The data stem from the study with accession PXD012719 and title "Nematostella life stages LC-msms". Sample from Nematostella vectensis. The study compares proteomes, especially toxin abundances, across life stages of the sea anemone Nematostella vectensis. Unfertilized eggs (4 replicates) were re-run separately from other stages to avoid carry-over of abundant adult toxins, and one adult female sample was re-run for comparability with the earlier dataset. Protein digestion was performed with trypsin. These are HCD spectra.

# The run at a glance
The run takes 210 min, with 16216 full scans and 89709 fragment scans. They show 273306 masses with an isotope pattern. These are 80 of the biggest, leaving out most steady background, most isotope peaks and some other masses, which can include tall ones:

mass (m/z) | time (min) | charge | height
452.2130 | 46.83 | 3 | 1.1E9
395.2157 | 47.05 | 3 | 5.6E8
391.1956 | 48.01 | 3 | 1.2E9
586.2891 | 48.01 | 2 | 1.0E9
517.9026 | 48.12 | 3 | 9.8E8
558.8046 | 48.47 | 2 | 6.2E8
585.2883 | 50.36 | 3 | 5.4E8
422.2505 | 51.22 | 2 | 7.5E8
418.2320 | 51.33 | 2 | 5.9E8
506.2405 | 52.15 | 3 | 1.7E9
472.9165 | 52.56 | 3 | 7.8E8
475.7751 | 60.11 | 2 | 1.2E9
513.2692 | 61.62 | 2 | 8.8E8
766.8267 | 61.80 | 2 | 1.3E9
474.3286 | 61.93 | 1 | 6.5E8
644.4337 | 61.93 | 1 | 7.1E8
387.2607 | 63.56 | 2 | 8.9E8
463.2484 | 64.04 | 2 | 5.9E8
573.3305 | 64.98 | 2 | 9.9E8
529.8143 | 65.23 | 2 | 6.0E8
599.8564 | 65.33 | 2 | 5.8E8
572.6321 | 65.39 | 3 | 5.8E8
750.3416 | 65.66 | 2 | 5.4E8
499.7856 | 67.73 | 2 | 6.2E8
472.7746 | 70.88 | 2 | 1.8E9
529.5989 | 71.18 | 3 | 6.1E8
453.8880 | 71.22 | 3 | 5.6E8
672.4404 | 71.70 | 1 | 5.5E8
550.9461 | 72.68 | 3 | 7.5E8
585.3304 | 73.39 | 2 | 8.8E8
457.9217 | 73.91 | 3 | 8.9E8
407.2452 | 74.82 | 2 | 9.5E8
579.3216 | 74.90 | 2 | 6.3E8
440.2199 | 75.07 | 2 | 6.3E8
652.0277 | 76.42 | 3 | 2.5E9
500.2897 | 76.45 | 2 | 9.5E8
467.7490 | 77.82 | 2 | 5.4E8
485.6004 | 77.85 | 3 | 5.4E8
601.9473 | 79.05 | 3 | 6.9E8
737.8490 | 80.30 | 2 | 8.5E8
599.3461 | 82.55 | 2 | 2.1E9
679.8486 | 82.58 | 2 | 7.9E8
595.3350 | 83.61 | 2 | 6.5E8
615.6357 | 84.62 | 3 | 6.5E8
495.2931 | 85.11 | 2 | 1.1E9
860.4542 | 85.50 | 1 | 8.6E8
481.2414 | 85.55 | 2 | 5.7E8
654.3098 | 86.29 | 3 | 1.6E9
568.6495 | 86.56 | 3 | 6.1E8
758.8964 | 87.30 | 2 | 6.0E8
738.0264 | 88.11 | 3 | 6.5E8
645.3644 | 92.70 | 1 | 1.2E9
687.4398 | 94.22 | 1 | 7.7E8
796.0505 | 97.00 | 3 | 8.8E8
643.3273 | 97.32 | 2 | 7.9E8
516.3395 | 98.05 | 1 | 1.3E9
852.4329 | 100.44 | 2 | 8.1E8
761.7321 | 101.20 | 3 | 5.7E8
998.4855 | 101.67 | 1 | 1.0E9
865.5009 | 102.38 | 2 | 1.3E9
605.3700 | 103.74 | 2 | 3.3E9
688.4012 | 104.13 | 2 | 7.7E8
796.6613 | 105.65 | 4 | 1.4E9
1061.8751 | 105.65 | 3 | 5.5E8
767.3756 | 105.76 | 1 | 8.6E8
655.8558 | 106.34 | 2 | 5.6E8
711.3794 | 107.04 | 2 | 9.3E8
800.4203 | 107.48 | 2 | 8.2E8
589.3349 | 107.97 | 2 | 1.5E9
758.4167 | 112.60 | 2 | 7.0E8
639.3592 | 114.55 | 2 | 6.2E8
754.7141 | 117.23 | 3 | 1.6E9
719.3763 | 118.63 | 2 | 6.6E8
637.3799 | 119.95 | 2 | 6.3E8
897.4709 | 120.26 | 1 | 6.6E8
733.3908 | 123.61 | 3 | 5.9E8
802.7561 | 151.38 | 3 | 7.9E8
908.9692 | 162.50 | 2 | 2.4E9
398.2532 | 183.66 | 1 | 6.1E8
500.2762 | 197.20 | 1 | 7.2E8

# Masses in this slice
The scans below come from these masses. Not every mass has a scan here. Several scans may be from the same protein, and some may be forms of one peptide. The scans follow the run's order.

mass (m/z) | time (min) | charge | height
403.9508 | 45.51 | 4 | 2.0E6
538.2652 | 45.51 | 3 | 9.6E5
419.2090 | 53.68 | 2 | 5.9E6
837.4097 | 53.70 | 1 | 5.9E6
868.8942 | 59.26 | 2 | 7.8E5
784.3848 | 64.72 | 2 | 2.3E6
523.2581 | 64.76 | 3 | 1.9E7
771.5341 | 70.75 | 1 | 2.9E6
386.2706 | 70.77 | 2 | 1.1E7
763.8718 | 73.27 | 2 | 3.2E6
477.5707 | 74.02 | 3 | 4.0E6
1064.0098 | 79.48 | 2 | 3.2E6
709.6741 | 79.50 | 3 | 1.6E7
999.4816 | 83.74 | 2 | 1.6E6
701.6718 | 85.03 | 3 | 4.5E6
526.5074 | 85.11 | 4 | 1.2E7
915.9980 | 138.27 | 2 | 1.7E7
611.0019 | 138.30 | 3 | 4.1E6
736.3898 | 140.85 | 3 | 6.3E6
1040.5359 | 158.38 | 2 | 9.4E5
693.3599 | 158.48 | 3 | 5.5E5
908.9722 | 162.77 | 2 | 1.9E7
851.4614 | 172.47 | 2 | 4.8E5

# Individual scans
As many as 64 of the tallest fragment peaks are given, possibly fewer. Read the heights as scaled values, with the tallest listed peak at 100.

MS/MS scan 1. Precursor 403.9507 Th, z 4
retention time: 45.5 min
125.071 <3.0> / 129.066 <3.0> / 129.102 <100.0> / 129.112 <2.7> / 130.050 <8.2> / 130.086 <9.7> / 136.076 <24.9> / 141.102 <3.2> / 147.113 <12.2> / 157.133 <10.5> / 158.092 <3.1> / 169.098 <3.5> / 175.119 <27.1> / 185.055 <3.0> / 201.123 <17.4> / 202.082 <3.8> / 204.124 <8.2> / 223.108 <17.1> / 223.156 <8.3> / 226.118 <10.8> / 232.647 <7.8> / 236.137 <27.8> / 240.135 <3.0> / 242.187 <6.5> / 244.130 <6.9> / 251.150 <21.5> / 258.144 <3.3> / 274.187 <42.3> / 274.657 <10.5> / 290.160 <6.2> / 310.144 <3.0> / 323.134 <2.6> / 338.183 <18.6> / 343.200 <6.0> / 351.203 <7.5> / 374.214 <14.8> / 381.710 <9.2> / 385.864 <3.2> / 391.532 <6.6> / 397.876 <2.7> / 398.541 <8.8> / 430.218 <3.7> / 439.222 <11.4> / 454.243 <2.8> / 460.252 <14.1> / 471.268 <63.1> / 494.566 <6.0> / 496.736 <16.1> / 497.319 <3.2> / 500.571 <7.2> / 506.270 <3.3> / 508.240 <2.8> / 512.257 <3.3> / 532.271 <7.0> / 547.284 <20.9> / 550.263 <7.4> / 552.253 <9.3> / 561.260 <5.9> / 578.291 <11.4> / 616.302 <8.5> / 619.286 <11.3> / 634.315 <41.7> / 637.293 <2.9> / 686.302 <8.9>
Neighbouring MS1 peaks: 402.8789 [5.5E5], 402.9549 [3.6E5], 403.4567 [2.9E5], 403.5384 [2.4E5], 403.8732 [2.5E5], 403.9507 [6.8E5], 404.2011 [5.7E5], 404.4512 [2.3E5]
Annotated peaks: 175.119 y1 +R, 274.187 y2 +V, 460.252 y4 +GE, 547.284 y5 +S, 634.315 y6 +S, 381.710 y7++ +K, 439.222 y8++ +D, 496.736 y9++ +D, 561.260 y10++ +E, 686.302 y12++ +SY, 500.571 y13+++ +K, 242.187 b2 +LK, 158.092 y1-NH3, 616.302 y6-H2O, 430.218 y8-H2O++, 552.253 y10-H2O++, 508.240 KSYE internal, 129.112 imm(R), 136.076 imm(Y)
Matches:
1. LKSYEDDKSSGEVR | 99%
Source protein: Hypoxanthine phosphoribosyltransferase (NEMVEDRAFT_v1g131270, A7STM7)

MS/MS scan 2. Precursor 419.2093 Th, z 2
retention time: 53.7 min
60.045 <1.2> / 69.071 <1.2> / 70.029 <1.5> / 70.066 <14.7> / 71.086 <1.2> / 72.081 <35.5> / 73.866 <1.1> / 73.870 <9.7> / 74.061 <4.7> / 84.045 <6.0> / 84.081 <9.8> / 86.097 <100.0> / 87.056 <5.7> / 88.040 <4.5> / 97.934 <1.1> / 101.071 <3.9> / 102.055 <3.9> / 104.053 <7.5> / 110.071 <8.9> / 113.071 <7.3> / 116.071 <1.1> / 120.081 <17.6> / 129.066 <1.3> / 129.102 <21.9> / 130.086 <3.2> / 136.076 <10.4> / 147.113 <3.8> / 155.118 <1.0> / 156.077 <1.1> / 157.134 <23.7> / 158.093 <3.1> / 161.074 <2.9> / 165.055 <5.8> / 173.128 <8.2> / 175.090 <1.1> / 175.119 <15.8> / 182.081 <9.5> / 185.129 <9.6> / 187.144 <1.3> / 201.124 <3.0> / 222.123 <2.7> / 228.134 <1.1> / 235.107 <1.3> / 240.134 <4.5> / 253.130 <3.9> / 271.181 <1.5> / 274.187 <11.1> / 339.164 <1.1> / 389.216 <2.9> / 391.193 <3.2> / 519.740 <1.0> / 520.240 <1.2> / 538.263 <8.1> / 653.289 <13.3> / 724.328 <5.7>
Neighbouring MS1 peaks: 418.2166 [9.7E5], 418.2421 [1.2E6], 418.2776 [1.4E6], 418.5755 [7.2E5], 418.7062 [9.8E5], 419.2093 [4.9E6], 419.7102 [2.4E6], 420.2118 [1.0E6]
Annotated peaks: 175.119 y1 +R, 391.193 y3 +TD, 538.263 y4 +F, 653.289 y5 +D, 724.328 y6 +A, 185.129 b2 +LA, 158.093 y1-NH3, 157.134 a2, 74.061 imm(T), 86.097 imm(L/I), 88.040 imm(D), 120.081 imm(F)
Matches:
1. LADFTDR | 85%
2. another sequence or form | 15%
Source protein: Carboxypeptidase Q (NEMVEDRAFT_v1g186283, A7S6G6)

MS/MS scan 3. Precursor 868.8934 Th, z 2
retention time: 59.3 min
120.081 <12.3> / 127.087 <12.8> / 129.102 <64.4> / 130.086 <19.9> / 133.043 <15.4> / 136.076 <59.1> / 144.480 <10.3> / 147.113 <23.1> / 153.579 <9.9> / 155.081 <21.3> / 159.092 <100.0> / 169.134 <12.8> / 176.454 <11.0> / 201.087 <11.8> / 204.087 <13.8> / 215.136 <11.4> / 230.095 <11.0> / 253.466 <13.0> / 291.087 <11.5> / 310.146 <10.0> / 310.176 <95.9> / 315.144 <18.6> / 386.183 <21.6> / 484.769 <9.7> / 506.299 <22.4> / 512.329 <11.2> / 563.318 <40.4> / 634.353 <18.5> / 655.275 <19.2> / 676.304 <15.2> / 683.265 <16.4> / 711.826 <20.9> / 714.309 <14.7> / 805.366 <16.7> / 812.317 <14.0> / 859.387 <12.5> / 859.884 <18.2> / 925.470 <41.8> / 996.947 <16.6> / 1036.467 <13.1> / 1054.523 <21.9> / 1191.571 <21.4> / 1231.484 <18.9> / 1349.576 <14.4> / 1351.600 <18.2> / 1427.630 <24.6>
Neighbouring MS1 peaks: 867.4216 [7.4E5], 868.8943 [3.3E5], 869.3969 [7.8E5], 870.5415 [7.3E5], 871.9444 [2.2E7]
Annotated peaks: 147.113 y1 +K, 310.176 y2 +Y, 506.299 y4 +PV, 563.318 y5 +G, 634.353 y6 +A, 925.470 y9 +GAY, 1054.523 y10 +E, 1191.571 y11 +H, 1351.600 y12 +C[Carbamidomethyl], 676.304 y12++, 711.826 y13++ +A, 315.144 b3 +GAW, 386.183 b4 +A, 683.265 b6 +C[Carbamidomethyl]H, 812.317 b7 +E, 1231.484 b12, 1427.630 b14 +PV, 714.309 b14++, 129.102 y1-H2O, 130.086 y1-NH3, 655.275 a6, 859.884 precursor-H2O++, 127.087 GP-CO internal, 155.081 GP internal, 133.043 imm(C(cam)), 136.076 imm(Y), 159.092 imm(W)
Matches:
1. GAWAC[Carbamidomethyl]HEGAYAGPVYK | 99%
Source protein: Uncharacterized protein (NEMVEDRAFT_v1g202490, A7RUV3)

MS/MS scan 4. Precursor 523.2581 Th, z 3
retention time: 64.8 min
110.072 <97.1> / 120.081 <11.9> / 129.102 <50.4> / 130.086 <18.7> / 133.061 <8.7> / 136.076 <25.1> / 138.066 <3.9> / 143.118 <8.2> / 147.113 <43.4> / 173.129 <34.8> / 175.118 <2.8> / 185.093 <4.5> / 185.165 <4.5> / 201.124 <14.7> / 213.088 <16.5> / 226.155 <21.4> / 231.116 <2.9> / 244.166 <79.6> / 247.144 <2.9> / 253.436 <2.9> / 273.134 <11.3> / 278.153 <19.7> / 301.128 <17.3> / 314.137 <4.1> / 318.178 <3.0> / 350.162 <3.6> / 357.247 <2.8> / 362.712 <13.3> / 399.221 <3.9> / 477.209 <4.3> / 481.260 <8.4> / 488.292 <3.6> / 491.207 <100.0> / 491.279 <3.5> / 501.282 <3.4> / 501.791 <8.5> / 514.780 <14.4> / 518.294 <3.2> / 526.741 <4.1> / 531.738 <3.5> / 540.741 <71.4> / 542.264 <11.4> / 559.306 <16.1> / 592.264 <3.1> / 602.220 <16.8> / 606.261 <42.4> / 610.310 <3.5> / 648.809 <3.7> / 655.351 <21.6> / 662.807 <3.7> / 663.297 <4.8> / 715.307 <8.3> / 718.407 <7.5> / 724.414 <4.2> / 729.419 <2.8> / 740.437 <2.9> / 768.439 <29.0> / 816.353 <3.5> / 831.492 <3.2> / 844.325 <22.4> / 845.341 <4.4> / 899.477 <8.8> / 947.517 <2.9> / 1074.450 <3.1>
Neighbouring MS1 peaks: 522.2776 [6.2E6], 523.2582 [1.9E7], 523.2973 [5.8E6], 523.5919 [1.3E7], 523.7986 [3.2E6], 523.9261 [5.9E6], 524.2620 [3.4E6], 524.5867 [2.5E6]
Annotated peaks: 147.113 y1 +K, 244.166 y2 +P, 357.247 y3 +I, 488.292 y4 +M, 724.414 y6 +HV, 362.712 y6++, 301.128 b2 +HY, 602.220 b5 +EGD, 715.307 b6 +L, 491.207 b8++ +EH, 540.741 b9++ +V, 606.261 b10++ +M, 662.807 b11++ +I, 129.102 y1-H2O, 130.086 y1-NH3, 226.155 y2-H2O, 531.738 b9-H2O++, 273.134 a2, 231.116 VM internal, 481.260 HVMI internal, 110.072 imm(H), 136.076 imm(Y)
Matches:
1. HYEGDLEHVMIPK | 99%
Source protein: Hypoxanthine phosphoribosyltransferase (NEMVEDRAFT_v1g131270, A7STM7)

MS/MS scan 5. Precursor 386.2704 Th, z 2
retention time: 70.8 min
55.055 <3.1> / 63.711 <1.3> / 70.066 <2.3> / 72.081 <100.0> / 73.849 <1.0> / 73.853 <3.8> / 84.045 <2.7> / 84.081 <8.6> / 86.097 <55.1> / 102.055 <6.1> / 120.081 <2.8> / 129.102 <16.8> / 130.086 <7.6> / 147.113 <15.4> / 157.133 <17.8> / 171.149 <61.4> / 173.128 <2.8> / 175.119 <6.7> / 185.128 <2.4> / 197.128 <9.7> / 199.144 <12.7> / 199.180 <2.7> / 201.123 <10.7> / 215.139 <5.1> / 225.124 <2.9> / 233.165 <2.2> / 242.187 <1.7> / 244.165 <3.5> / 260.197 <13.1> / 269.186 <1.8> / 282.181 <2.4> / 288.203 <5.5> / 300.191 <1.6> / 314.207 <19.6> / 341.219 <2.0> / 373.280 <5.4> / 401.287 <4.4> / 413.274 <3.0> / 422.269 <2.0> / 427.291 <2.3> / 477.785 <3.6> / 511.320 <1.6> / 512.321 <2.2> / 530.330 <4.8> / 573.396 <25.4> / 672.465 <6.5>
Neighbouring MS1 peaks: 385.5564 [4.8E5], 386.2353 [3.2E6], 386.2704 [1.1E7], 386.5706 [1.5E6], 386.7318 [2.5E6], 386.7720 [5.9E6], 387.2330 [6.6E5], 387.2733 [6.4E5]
Annotated peaks: 147.113 y1 +K, 260.197 y2 +I, 373.280 y3 +L, 573.396 y5 +SL, 672.465 y6 +V, 199.144 b2 +VV, 129.102 y1-H2O, 130.086 y1-NH3, 242.187 y2-H2O, 171.149 a2, 173.128 SL-CO internal, 201.123 SL internal, 282.181 VSL-H2O internal, 300.191 VSL internal, 314.207 SLL internal, 413.274 VSLL internal, 427.291 SLLI internal, 72.081 imm(V), 84.081 imm(K-NH3), 86.097 imm(L/I)
Matches:
1. VVSLLIK | 99%
Source protein: Hypoxanthine phosphoribosyltransferase (NEMVEDRAFT_v1g131270, A7STM7)

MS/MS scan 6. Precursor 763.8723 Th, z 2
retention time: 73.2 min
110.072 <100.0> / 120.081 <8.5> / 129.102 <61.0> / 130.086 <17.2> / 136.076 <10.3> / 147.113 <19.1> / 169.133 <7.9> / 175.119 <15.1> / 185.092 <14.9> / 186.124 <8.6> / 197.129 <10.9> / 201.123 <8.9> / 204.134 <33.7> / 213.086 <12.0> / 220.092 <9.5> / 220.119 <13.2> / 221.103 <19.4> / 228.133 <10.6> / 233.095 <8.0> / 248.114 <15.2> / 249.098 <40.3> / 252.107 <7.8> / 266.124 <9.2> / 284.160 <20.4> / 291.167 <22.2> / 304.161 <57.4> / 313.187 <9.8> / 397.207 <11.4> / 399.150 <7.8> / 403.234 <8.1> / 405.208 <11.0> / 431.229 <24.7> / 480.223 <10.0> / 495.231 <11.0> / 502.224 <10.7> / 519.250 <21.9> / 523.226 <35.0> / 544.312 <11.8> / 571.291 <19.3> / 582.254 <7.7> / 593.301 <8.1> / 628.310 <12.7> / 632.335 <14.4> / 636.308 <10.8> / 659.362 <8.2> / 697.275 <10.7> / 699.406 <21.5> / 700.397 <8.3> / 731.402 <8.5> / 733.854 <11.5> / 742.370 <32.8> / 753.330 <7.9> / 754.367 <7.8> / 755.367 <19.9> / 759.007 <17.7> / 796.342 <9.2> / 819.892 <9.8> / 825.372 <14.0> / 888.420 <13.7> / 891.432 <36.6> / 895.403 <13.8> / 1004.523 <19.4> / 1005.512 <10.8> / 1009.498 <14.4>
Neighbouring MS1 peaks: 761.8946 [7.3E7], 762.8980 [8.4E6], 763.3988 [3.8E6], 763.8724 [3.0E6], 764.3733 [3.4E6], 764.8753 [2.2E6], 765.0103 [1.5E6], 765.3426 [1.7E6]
Annotated peaks: 147.113 y1 +K, 204.134 y2 +G, 291.167 y3 +S, 405.208 y4 +N, 519.250 y5 +N, 632.335 y6 +I, 731.402 y7 +V, 891.432 y8 +C[Carbamidomethyl], 1004.523 y9 +I, 571.291 y10++ +H, 628.310 y11++ +N, 523.226 b4, 636.308 b5 +I, 796.342 b6 +C[Carbamidomethyl], 895.403 b7 +V, 129.102 y1-H2O, 130.086 y1-NH3, 186.124 y2-H2O, 502.224 y5-NH3, 495.231 a4, 755.367 precursor-NH3++, 110.072 imm(H)
Matches:
1. [Carbamyl]-DLNHIC[Carbamidomethyl]VINNSGK | 85%
2. another sequence or form | 15%
Source protein: Hypoxanthine phosphoribosyltransferase (NEMVEDRAFT_v1g131270, A7STM7)

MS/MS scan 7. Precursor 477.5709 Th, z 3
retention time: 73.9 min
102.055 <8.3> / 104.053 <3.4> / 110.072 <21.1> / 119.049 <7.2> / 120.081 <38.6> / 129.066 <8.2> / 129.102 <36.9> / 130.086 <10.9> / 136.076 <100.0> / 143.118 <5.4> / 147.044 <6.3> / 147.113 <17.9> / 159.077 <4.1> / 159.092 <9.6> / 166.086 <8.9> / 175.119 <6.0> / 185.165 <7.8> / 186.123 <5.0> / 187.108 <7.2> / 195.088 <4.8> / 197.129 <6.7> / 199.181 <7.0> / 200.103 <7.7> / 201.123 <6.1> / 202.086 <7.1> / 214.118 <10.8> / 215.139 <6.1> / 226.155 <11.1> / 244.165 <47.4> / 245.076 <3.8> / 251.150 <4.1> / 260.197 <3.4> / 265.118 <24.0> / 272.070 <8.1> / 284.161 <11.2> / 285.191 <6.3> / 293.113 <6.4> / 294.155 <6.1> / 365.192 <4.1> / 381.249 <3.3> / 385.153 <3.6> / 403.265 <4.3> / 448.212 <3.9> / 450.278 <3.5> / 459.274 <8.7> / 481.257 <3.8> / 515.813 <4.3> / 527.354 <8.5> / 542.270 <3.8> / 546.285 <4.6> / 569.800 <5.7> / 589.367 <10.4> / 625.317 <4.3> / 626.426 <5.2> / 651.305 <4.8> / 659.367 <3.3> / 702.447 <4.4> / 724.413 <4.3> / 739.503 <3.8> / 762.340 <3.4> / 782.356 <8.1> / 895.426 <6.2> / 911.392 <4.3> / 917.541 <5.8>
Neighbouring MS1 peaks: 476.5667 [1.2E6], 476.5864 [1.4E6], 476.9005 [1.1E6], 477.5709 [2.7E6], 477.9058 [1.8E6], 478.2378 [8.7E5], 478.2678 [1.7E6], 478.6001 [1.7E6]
Compared with scan 4, this peptide measures about 137.06 Da lighter. The peaks in common include that scan's y1, y2 and y6.
Annotated peaks: 147.113 y1 +K, 244.165 y2 +P, 724.413 y6, 569.800 y10++, 293.113 b2 +YE, 129.102 y1-H2O, 130.086 y1-NH3, 226.155 y2-H2O, 625.317 y11-H2O++, 265.118 a2, 481.257 HVMI internal, 102.055 imm(E), 104.053 imm(M), 110.072 imm(H), 136.076 imm(Y)
Matches:
1. YEGDLEHVMIPK | 70%
2. another sequence or form | 30%
Source protein: Hypoxanthine phosphoribosyltransferase (NEMVEDRAFT_v1g131270, A7STM7), if the peptide is right

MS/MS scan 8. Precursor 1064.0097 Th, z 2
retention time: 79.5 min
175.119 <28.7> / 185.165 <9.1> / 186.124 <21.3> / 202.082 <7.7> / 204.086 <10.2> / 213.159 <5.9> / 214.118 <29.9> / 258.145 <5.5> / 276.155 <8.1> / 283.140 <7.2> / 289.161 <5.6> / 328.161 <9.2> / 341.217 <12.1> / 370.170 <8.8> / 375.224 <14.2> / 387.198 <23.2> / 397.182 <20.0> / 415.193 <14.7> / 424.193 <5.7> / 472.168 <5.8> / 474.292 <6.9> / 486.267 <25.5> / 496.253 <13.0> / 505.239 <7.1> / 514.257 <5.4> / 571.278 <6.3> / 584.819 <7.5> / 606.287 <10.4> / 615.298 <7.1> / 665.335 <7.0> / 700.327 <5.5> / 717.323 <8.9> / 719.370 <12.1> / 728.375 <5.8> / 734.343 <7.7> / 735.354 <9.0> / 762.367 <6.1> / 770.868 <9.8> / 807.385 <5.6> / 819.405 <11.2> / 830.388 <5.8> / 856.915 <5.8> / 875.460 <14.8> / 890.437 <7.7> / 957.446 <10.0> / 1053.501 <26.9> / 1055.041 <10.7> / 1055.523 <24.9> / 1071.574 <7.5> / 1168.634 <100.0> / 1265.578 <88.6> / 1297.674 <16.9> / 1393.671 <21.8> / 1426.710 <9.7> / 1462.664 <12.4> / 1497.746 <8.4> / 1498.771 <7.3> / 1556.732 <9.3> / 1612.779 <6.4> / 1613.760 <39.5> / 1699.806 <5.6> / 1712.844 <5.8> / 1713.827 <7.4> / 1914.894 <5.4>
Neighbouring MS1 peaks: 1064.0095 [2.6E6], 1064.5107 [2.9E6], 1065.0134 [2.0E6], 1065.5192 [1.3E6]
Annotated peaks: 175.119 y1 +R, 387.198 y3 +PD, 486.267 y4 +V, 762.367 y6 +FE, 819.405 y7 +G, 890.437 y8 +A, 1053.501 y9 +Y, 1265.578 y11 +PD, 1393.671 y12 +K, 1556.732 y13 +Y, 1613.760 y14 +G, 807.385 y14++, 1712.844 y15 +V, 856.915 y15++, 957.446 y17++ +NS, 214.118 b2 +NV, 328.161 b3 +N, 415.193 b4 +S, 514.257 b5 +V, 571.278 b6 +G, 734.343 b7 +Y, 370.170 y3-NH3, 397.182 b4-H2O, 496.253 b5-H2O, 717.323 b7-NH3, 186.124 a2, 202.082 NS internal
Matches:
1. NVNSVGYKPDYAGFEVPDR | 99%
Source protein: Hypoxanthine phosphoribosyltransferase (NEMVEDRAFT_v1g131270, A7STM7)

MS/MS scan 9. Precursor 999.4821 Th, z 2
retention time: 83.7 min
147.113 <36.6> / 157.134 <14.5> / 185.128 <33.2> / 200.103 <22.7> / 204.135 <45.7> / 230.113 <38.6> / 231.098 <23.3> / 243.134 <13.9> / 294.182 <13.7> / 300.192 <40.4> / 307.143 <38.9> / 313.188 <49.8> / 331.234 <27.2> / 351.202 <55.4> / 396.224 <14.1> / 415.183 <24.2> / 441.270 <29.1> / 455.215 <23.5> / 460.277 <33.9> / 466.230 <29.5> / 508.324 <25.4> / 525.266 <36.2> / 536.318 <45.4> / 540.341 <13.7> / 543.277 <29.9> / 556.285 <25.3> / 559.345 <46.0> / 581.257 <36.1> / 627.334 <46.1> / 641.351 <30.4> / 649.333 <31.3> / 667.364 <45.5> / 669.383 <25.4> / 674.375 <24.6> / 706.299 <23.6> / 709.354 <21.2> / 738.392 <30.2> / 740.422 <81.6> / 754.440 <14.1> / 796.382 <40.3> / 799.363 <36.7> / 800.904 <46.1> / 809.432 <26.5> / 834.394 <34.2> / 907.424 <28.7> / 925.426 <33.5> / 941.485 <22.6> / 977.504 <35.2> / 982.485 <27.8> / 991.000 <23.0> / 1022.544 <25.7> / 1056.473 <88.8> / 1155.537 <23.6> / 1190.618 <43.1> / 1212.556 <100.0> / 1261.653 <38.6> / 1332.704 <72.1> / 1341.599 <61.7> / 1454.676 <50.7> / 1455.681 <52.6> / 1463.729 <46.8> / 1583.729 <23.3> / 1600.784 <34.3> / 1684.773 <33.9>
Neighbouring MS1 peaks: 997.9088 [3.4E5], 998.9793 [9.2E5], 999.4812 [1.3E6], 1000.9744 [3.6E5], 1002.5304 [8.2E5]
Annotated peaks: none
Matches: no reliable match

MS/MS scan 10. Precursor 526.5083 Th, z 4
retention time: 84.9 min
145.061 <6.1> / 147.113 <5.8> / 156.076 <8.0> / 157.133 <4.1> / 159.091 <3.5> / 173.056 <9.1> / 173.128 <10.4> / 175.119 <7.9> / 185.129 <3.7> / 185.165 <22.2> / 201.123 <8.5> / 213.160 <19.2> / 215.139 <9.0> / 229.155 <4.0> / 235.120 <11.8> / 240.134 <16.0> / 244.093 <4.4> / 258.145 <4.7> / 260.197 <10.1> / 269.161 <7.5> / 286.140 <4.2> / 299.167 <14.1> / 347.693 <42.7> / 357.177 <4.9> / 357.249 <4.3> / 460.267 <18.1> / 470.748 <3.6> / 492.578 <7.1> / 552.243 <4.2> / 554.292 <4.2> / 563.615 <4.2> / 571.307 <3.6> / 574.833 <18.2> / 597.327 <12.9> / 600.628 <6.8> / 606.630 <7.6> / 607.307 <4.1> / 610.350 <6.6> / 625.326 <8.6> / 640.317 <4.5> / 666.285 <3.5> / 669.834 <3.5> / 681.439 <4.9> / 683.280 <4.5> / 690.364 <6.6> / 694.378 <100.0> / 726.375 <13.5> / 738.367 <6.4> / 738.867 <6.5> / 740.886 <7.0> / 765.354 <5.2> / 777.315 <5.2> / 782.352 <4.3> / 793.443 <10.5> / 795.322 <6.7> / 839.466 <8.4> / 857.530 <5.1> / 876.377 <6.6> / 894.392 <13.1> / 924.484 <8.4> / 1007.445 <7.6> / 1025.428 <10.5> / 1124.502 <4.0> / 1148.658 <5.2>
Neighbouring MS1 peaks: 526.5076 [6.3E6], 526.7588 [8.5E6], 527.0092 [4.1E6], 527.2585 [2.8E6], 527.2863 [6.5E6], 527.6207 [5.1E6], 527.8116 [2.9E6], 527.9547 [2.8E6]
Annotated peaks: 175.119 y1 +R, 460.267 y3 +WV, 597.327 y4 +H, 299.167 y4++, 694.378 y5 +P, 347.693 y5++, 793.443 y6 +V, 924.484 y7 +M, 669.834 y11++, 738.367 y12++ +H, 492.578 y12+++, 563.615 y14+++ +NV, 606.630 y15+++ +E, 173.056 b2 +DG, 286.140 b3 +L, 765.354 b7, 145.061 a2, 258.145 a3, 235.120 PH internal, 244.093 EN internal, 357.177 LEN internal, 159.091 imm(W), 738.867 y12++ isotope
Matches:
1. DGLENVHGEEVMVPHWVR | 99%
Source protein: Carboxypeptidase Q (NEMVEDRAFT_v1g186283, A7S6G6)

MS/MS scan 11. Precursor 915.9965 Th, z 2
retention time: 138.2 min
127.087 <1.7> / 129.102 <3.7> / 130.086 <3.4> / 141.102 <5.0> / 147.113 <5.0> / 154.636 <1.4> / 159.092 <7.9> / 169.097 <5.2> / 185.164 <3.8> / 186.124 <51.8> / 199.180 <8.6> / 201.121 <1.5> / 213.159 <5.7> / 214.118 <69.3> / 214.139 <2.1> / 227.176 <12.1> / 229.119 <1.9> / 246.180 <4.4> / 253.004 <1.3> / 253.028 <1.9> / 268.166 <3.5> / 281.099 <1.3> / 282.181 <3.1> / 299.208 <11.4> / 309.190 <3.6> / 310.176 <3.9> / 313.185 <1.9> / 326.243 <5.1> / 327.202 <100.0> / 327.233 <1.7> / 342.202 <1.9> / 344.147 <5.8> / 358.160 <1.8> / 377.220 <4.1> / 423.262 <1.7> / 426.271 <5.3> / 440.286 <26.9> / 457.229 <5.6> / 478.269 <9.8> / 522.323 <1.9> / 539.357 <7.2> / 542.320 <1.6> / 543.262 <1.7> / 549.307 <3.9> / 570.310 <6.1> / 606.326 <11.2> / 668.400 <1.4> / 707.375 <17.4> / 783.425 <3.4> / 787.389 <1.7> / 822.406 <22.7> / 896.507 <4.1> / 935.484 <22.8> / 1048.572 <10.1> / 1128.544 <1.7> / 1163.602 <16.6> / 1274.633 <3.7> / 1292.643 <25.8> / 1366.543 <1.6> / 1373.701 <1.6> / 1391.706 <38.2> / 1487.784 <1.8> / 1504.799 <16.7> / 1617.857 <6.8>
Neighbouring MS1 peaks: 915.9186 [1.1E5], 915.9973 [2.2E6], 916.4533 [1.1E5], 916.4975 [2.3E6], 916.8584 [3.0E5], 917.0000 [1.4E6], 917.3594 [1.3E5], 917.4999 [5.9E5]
Annotated peaks: 147.113 y1 +K, 246.180 y2 +V, 377.220 y3 +M, 478.269 y4 +T, 549.307 y5 +A, 606.326 y6 +G, 707.375 y7 +T, 822.406 y8 +D, 935.484 y9 +I, 1048.572 y10 +I, 1163.602 y11 +D, 1292.643 y12 +E, 1391.706 y13 +V, 1504.799 y14 +I, 1617.857 y15 +L, 214.118 b2 +NV, 327.202 b3 +L, 440.286 b4 +I, 539.357 b5 +V, 668.400 b6 +E, 783.425 b7 +D, 896.507 b8 +I, 129.102 y1-H2O, 130.086 y1-NH3, 1274.633 y12-H2O, 1373.701 y13-H2O, 309.190 b3-H2O, 310.176 b3-NH3, 423.262 b4-NH3, 522.323 b5-NH3, 186.124 a2, 299.208 a3, 185.164 VL-CO internal, 199.180 LI-CO internal, 201.121 VE-CO internal, 213.159 VL internal, 227.176 LI internal, 229.119 VE internal, 326.243 VLI internal, 342.202 IVE internal, 344.147 VED internal, 358.160 EDI internal, 457.229 IVED internal
Matches:
1. NVLIVEDIIDTGATMVK | 99%
Source protein: Hypoxanthine phosphoribosyltransferase (NEMVEDRAFT_v1g131270, A7STM7)

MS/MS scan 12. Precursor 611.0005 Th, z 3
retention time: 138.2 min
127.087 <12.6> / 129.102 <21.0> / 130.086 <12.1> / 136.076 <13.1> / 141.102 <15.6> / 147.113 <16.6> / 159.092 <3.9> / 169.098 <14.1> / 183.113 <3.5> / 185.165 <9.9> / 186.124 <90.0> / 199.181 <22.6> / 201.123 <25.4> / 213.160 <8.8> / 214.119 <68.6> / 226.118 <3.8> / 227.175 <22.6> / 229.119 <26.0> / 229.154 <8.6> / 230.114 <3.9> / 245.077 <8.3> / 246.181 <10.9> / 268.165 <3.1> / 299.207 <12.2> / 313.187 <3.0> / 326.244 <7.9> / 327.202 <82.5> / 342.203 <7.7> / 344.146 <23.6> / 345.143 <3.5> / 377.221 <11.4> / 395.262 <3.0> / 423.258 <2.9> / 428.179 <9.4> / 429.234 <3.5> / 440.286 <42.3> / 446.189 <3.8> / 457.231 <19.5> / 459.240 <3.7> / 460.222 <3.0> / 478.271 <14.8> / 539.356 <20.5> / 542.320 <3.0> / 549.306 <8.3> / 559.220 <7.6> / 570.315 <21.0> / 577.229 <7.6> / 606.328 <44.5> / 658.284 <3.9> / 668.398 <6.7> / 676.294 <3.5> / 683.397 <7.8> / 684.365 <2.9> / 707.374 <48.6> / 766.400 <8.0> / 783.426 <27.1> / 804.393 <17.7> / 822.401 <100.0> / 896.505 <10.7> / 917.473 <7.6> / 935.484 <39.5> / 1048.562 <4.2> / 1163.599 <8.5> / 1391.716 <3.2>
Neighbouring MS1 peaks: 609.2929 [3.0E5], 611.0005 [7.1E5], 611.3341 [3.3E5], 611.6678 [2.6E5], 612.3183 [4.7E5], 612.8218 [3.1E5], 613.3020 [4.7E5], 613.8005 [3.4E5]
Same neutral mass as scan 11, in a different charge state and at about the same time. Shared peaks include that scan's y5, y6, y7, y8, y9, y10, y11 and y13.
Annotated peaks: 147.113 y1 +K, 246.181 y2 +V, 377.221 y3 +M, 478.271 y4 +T, 549.306 y5 +A, 606.328 y6 +G, 707.374 y7 +T, 822.401 y8 +D, 935.484 y9 +I, 1048.562 y10 +I, 1163.599 y11 +D, 1391.716 y13 +VE, 214.119 b2 +NV, 327.202 b3 +L, 440.286 b4 +I, 539.356 b5 +V, 668.398 b6 +E, 783.426 b7 +D, 896.505 b8 +I, 129.102 y1-H2O, 130.086 y1-NH3, 229.154 y2-NH3, 804.393 y8-H2O, 917.473 y9-H2O, 459.240 y9-H2O++, 423.258 b4-NH3, 766.400 b7-NH3, 186.124 a2, 299.207 a3, 185.165 VL-CO internal, 199.181 LI-CO internal, 201.123 VE-CO internal, 213.160 VL internal, 227.175 LI internal, 229.119 VE internal, 230.114 TGA internal, 245.077 ED internal, 326.244 VLI internal, 342.203 IVE internal, 344.146 VED internal, 345.143 DTGA internal, 457.231 IVED internal
Matches:
1. NVLIVEDIIDTGATMVK | 99%
Source protein: Hypoxanthine phosphoribosyltransferase (NEMVEDRAFT_v1g131270, A7STM7)

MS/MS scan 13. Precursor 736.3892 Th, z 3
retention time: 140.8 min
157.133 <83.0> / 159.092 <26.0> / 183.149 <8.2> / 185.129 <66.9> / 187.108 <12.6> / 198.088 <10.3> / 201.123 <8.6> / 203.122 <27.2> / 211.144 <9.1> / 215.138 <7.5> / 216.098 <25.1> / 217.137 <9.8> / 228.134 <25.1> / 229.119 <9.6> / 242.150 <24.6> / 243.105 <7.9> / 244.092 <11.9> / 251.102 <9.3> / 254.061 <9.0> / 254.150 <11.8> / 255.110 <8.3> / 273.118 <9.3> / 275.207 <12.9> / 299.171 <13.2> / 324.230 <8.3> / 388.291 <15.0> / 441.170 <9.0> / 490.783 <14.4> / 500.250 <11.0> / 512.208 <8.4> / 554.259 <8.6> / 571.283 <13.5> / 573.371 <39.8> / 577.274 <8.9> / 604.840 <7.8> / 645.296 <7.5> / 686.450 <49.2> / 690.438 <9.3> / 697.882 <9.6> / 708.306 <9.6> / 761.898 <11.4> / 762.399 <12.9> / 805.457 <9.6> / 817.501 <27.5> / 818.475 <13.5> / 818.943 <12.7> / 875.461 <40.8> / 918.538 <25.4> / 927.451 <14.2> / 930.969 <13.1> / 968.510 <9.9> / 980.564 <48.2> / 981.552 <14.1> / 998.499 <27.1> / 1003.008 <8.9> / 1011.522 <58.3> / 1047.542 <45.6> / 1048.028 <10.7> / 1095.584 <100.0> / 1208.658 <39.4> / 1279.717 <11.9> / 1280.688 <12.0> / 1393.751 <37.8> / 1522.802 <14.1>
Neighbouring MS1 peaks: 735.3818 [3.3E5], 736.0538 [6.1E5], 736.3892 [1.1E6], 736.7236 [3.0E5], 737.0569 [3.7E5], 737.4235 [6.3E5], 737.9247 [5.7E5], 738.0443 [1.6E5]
Annotated peaks: 275.207 y2 +KK, 388.291 y3 +L, 573.371 y5 +NA, 686.450 y6 +L, 817.501 y7 +M, 980.564 y8 +Y, 490.783 y8++, 1095.584 y9 +D, 1208.658 y10 +I, 604.840 y10++, 1279.717 y11 +A, 1393.751 y12 +N, 1522.802 y13 +E, 761.898 y13++, 875.461 y15++ +NL, 1011.522 y18++ +GSQ, 185.129 b2 +IA, 242.150 b3 +G, 571.283 b6 +SQN, 927.451 b9 +LEN, 998.499 b10 +A, 930.969 y16-NH3++, 1003.008 y18-NH3++, 554.259 b6-NH3, 157.133 a2, 198.088 SQ-H2O internal, 201.123 ID-CO internal, 216.098 SQ internal, 228.134 NL internal, 229.119 ID internal, 244.092 EN internal, 255.110 GSQ-H2O internal, 273.118 GSQ internal, 299.171 NAI internal, 762.399 y13++ isotope
Matches:
1. IAGSQNLENAIDYMLNALKK as its M+1 isotope | 99%
Source protein: Carboxypeptidase Q (NEMVEDRAFT_v1g186283, A7S6G6)

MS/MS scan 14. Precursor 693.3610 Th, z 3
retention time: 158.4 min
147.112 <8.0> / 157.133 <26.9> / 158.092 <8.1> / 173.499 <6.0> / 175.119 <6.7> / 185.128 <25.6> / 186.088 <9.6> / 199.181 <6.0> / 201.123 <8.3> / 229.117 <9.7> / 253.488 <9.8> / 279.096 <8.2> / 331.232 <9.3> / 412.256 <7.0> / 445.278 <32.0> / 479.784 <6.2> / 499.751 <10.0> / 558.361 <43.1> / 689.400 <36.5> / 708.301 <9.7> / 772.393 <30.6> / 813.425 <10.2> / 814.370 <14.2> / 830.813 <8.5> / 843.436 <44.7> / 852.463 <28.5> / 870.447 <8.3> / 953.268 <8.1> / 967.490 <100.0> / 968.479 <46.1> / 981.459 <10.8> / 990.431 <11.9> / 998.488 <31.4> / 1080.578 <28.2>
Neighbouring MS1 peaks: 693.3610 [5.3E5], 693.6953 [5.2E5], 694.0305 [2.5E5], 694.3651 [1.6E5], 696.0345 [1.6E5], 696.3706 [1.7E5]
Annotated peaks: 147.112 y1 +K, 331.232 y3 +AL, 445.278 y4 +N, 558.361 y5 +L, 689.400 y6 +M, 852.463 y7 +Y, 967.490 y8 +D, 1080.578 y9 +I, 185.128 b2 +IA, 998.488 b10, 981.459 b10-NH3, 157.133 a2, 158.092 NA-CO internal, 186.088 NA internal, 201.123 ID-CO internal, 229.117 ID internal, 279.096 DY internal, 412.256 LNAL internal
Matches:
1. IAGSQNLENAIDYMLNALK | 99%
Source protein: Carboxypeptidase Q (NEMVEDRAFT_v1g186283, A7S6G6)

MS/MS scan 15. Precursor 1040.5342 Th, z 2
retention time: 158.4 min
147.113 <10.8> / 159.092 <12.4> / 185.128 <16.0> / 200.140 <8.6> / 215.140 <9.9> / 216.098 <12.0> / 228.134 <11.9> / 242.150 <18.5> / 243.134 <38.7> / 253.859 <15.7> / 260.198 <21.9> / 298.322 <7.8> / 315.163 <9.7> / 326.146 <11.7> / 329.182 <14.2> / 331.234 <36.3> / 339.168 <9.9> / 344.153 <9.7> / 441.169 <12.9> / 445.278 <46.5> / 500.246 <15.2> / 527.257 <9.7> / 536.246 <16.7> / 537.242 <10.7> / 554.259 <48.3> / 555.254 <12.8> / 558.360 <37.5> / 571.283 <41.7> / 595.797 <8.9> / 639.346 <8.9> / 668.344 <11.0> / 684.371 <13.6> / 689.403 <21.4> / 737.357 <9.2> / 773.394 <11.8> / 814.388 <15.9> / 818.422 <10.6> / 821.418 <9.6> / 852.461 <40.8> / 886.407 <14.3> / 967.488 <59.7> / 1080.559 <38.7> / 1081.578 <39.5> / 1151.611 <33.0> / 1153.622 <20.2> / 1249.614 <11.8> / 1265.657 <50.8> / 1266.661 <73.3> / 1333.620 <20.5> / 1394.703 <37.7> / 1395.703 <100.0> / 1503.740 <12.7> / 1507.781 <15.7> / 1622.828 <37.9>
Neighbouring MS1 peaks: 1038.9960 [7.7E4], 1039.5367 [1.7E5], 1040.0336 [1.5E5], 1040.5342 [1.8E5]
Annotated peaks: 147.113 y1 +K, 260.198 y2 +L, 331.234 y3 +A, 445.278 y4 +N, 558.360 y5 +L, 689.403 y6 +M, 852.461 y7 +Y, 967.488 y8 +D, 1151.611 y10 +AI, 1265.657 y11 +N, 1394.703 y12 +E, 1507.781 y13 +L, 185.128 b2 +IA, 242.150 b3 +G, 329.182 b4 +S, 571.283 b6 +QN, 684.371 b7 +L, 554.259 b6-NH3, 200.140 NL-CO internal, 215.140 LE-CO internal, 216.098 SQ internal, 228.134 NL internal, 243.134 LE internal, 1266.661 y11 isotope, 1395.703 y12 isotope
Matches:
1. IAGSQNLENAIDYMLNALK as its M+2 isotope | 99%
Source protein: Carboxypeptidase Q (NEMVEDRAFT_v1g186283, A7S6G6)

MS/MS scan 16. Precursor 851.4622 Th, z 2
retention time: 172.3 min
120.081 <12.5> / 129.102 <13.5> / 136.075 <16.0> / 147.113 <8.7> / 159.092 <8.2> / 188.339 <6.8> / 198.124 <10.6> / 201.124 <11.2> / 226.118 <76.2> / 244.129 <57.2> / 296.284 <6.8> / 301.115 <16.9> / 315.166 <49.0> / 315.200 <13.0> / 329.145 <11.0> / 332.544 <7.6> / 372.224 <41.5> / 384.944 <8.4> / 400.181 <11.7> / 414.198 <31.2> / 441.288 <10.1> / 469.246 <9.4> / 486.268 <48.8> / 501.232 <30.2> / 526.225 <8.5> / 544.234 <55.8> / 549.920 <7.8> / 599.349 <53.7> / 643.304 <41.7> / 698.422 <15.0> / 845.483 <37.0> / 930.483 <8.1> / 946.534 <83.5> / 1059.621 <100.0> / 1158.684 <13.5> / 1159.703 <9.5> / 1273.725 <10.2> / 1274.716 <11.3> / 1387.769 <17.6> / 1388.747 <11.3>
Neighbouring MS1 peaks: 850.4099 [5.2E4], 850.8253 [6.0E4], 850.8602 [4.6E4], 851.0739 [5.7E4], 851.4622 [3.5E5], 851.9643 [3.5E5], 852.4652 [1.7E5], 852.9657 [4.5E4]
Annotated peaks: 147.113 y1 +K, 315.200 y3 +PA, 372.224 y4 +G, 486.268 y5 +N, 599.349 y6 +L, 698.422 y7 +V, 845.483 y8 +F, 946.534 y9 +T, 1059.621 y10 +I, 1158.684 y11 +V, 1273.725 y12 +D, 1387.769 y13 +N, 244.129 b2 +[Carbamyl]-SI, 315.166 b3 +A, 544.234 b5 +ND, 643.304 b6 +V, 129.102 y1-H2O, 201.124 y2-NH3, 469.246 y5-NH3, 226.118 b2-H2O, 526.225 b5-H2O, 301.115 AND internal, 329.145 NDV internal, 400.181 ANDV internal, 414.198 IAND internal, 120.081 imm(F)
Matches:
1. [Carbamyl]-SIANDVITFVLNGPAK | 90%
Source protein: Carboxypeptidase Q (NEMVEDRAFT_v1g186283, A7S6G6)

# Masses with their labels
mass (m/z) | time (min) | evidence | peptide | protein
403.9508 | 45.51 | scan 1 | LKSYEDDKSSGEVR | Hypoxanthine phosphoribosyltransferase (A7STM7)
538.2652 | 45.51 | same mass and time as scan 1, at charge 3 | LKSYEDDKSSGEVR | Hypoxanthine phosphoribosyltransferase (A7STM7)
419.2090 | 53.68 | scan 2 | LADFTDR | Carboxypeptidase Q (A7S6G6)
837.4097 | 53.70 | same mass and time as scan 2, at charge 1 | LADFTDR | Carboxypeptidase Q (A7S6G6)
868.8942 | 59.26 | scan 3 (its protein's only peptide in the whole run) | GAWAC[Carbamidomethyl]HEGAYAGPVYK | Uncharacterized protein (A7RUV3) (rests on one peptide)
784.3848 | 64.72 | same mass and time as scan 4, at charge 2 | HYEGDLEHVMIPK | Hypoxanthine phosphoribosyltransferase (A7STM7)
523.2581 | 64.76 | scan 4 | HYEGDLEHVMIPK | Hypoxanthine phosphoribosyltransferase (A7STM7)
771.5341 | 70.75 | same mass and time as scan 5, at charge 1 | VVSLLIK | Hypoxanthine phosphoribosyltransferase (A7STM7)
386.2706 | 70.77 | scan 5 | VVSLLIK | Hypoxanthine phosphoribosyltransferase (A7STM7)
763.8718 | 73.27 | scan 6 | [Carbamyl]-DLNHIC[Carbamidomethyl]VINNSGK | Hypoxanthine phosphoribosyltransferase (A7STM7)
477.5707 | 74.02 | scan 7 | YEGDLEHVMIPK (uncertain) | Hypoxanthine phosphoribosyltransferase (A7STM7), if the peptide is right
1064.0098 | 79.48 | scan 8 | NVNSVGYKPDYAGFEVPDR | Hypoxanthine phosphoribosyltransferase (A7STM7)
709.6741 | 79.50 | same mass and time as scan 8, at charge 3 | NVNSVGYKPDYAGFEVPDR | Hypoxanthine phosphoribosyltransferase (A7STM7)
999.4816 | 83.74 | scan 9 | no label | -
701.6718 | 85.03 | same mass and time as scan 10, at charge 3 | DGLENVHGEEVMVPHWVR | Carboxypeptidase Q (A7S6G6)
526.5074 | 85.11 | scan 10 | DGLENVHGEEVMVPHWVR | Carboxypeptidase Q (A7S6G6)
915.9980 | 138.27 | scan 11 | NVLIVEDIIDTGATMVK | Hypoxanthine phosphoribosyltransferase (A7STM7)
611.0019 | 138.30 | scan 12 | NVLIVEDIIDTGATMVK | Hypoxanthine phosphoribosyltransferase (A7STM7)
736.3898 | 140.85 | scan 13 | IAGSQNLENAIDYMLNALKK as its M+1 isotope | Carboxypeptidase Q (A7S6G6)
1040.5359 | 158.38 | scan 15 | IAGSQNLENAIDYMLNALK as its M+2 isotope | Carboxypeptidase Q (A7S6G6)
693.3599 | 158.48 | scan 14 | IAGSQNLENAIDYMLNALK | Carboxypeptidase Q (A7S6G6)
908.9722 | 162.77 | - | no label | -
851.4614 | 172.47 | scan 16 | [Carbamyl]-SIANDVITFVLNGPAK | Carboxypeptidase Q (A7S6G6)

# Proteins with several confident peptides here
- Scans 1, 4, 5, 6, 8, 11 and 12: 6 peptides of Hypoxanthine phosphoribosyltransferase (NEMVEDRAFT_v1g131270, A7STM7). These scans cover residues 18-30, 92-105, 119-135, 150-156, 158-176 and 191-203 of its 210 residues. Scan 7 may belong here too.
- Scans 2, 10, 13, 14, 15 and 16: 5 peptides of Carboxypeptidase Q (NEMVEDRAFT_v1g186283, A7S6G6). These scans cover residues 56-71, 78-84 and 89-126 of its 482 residues.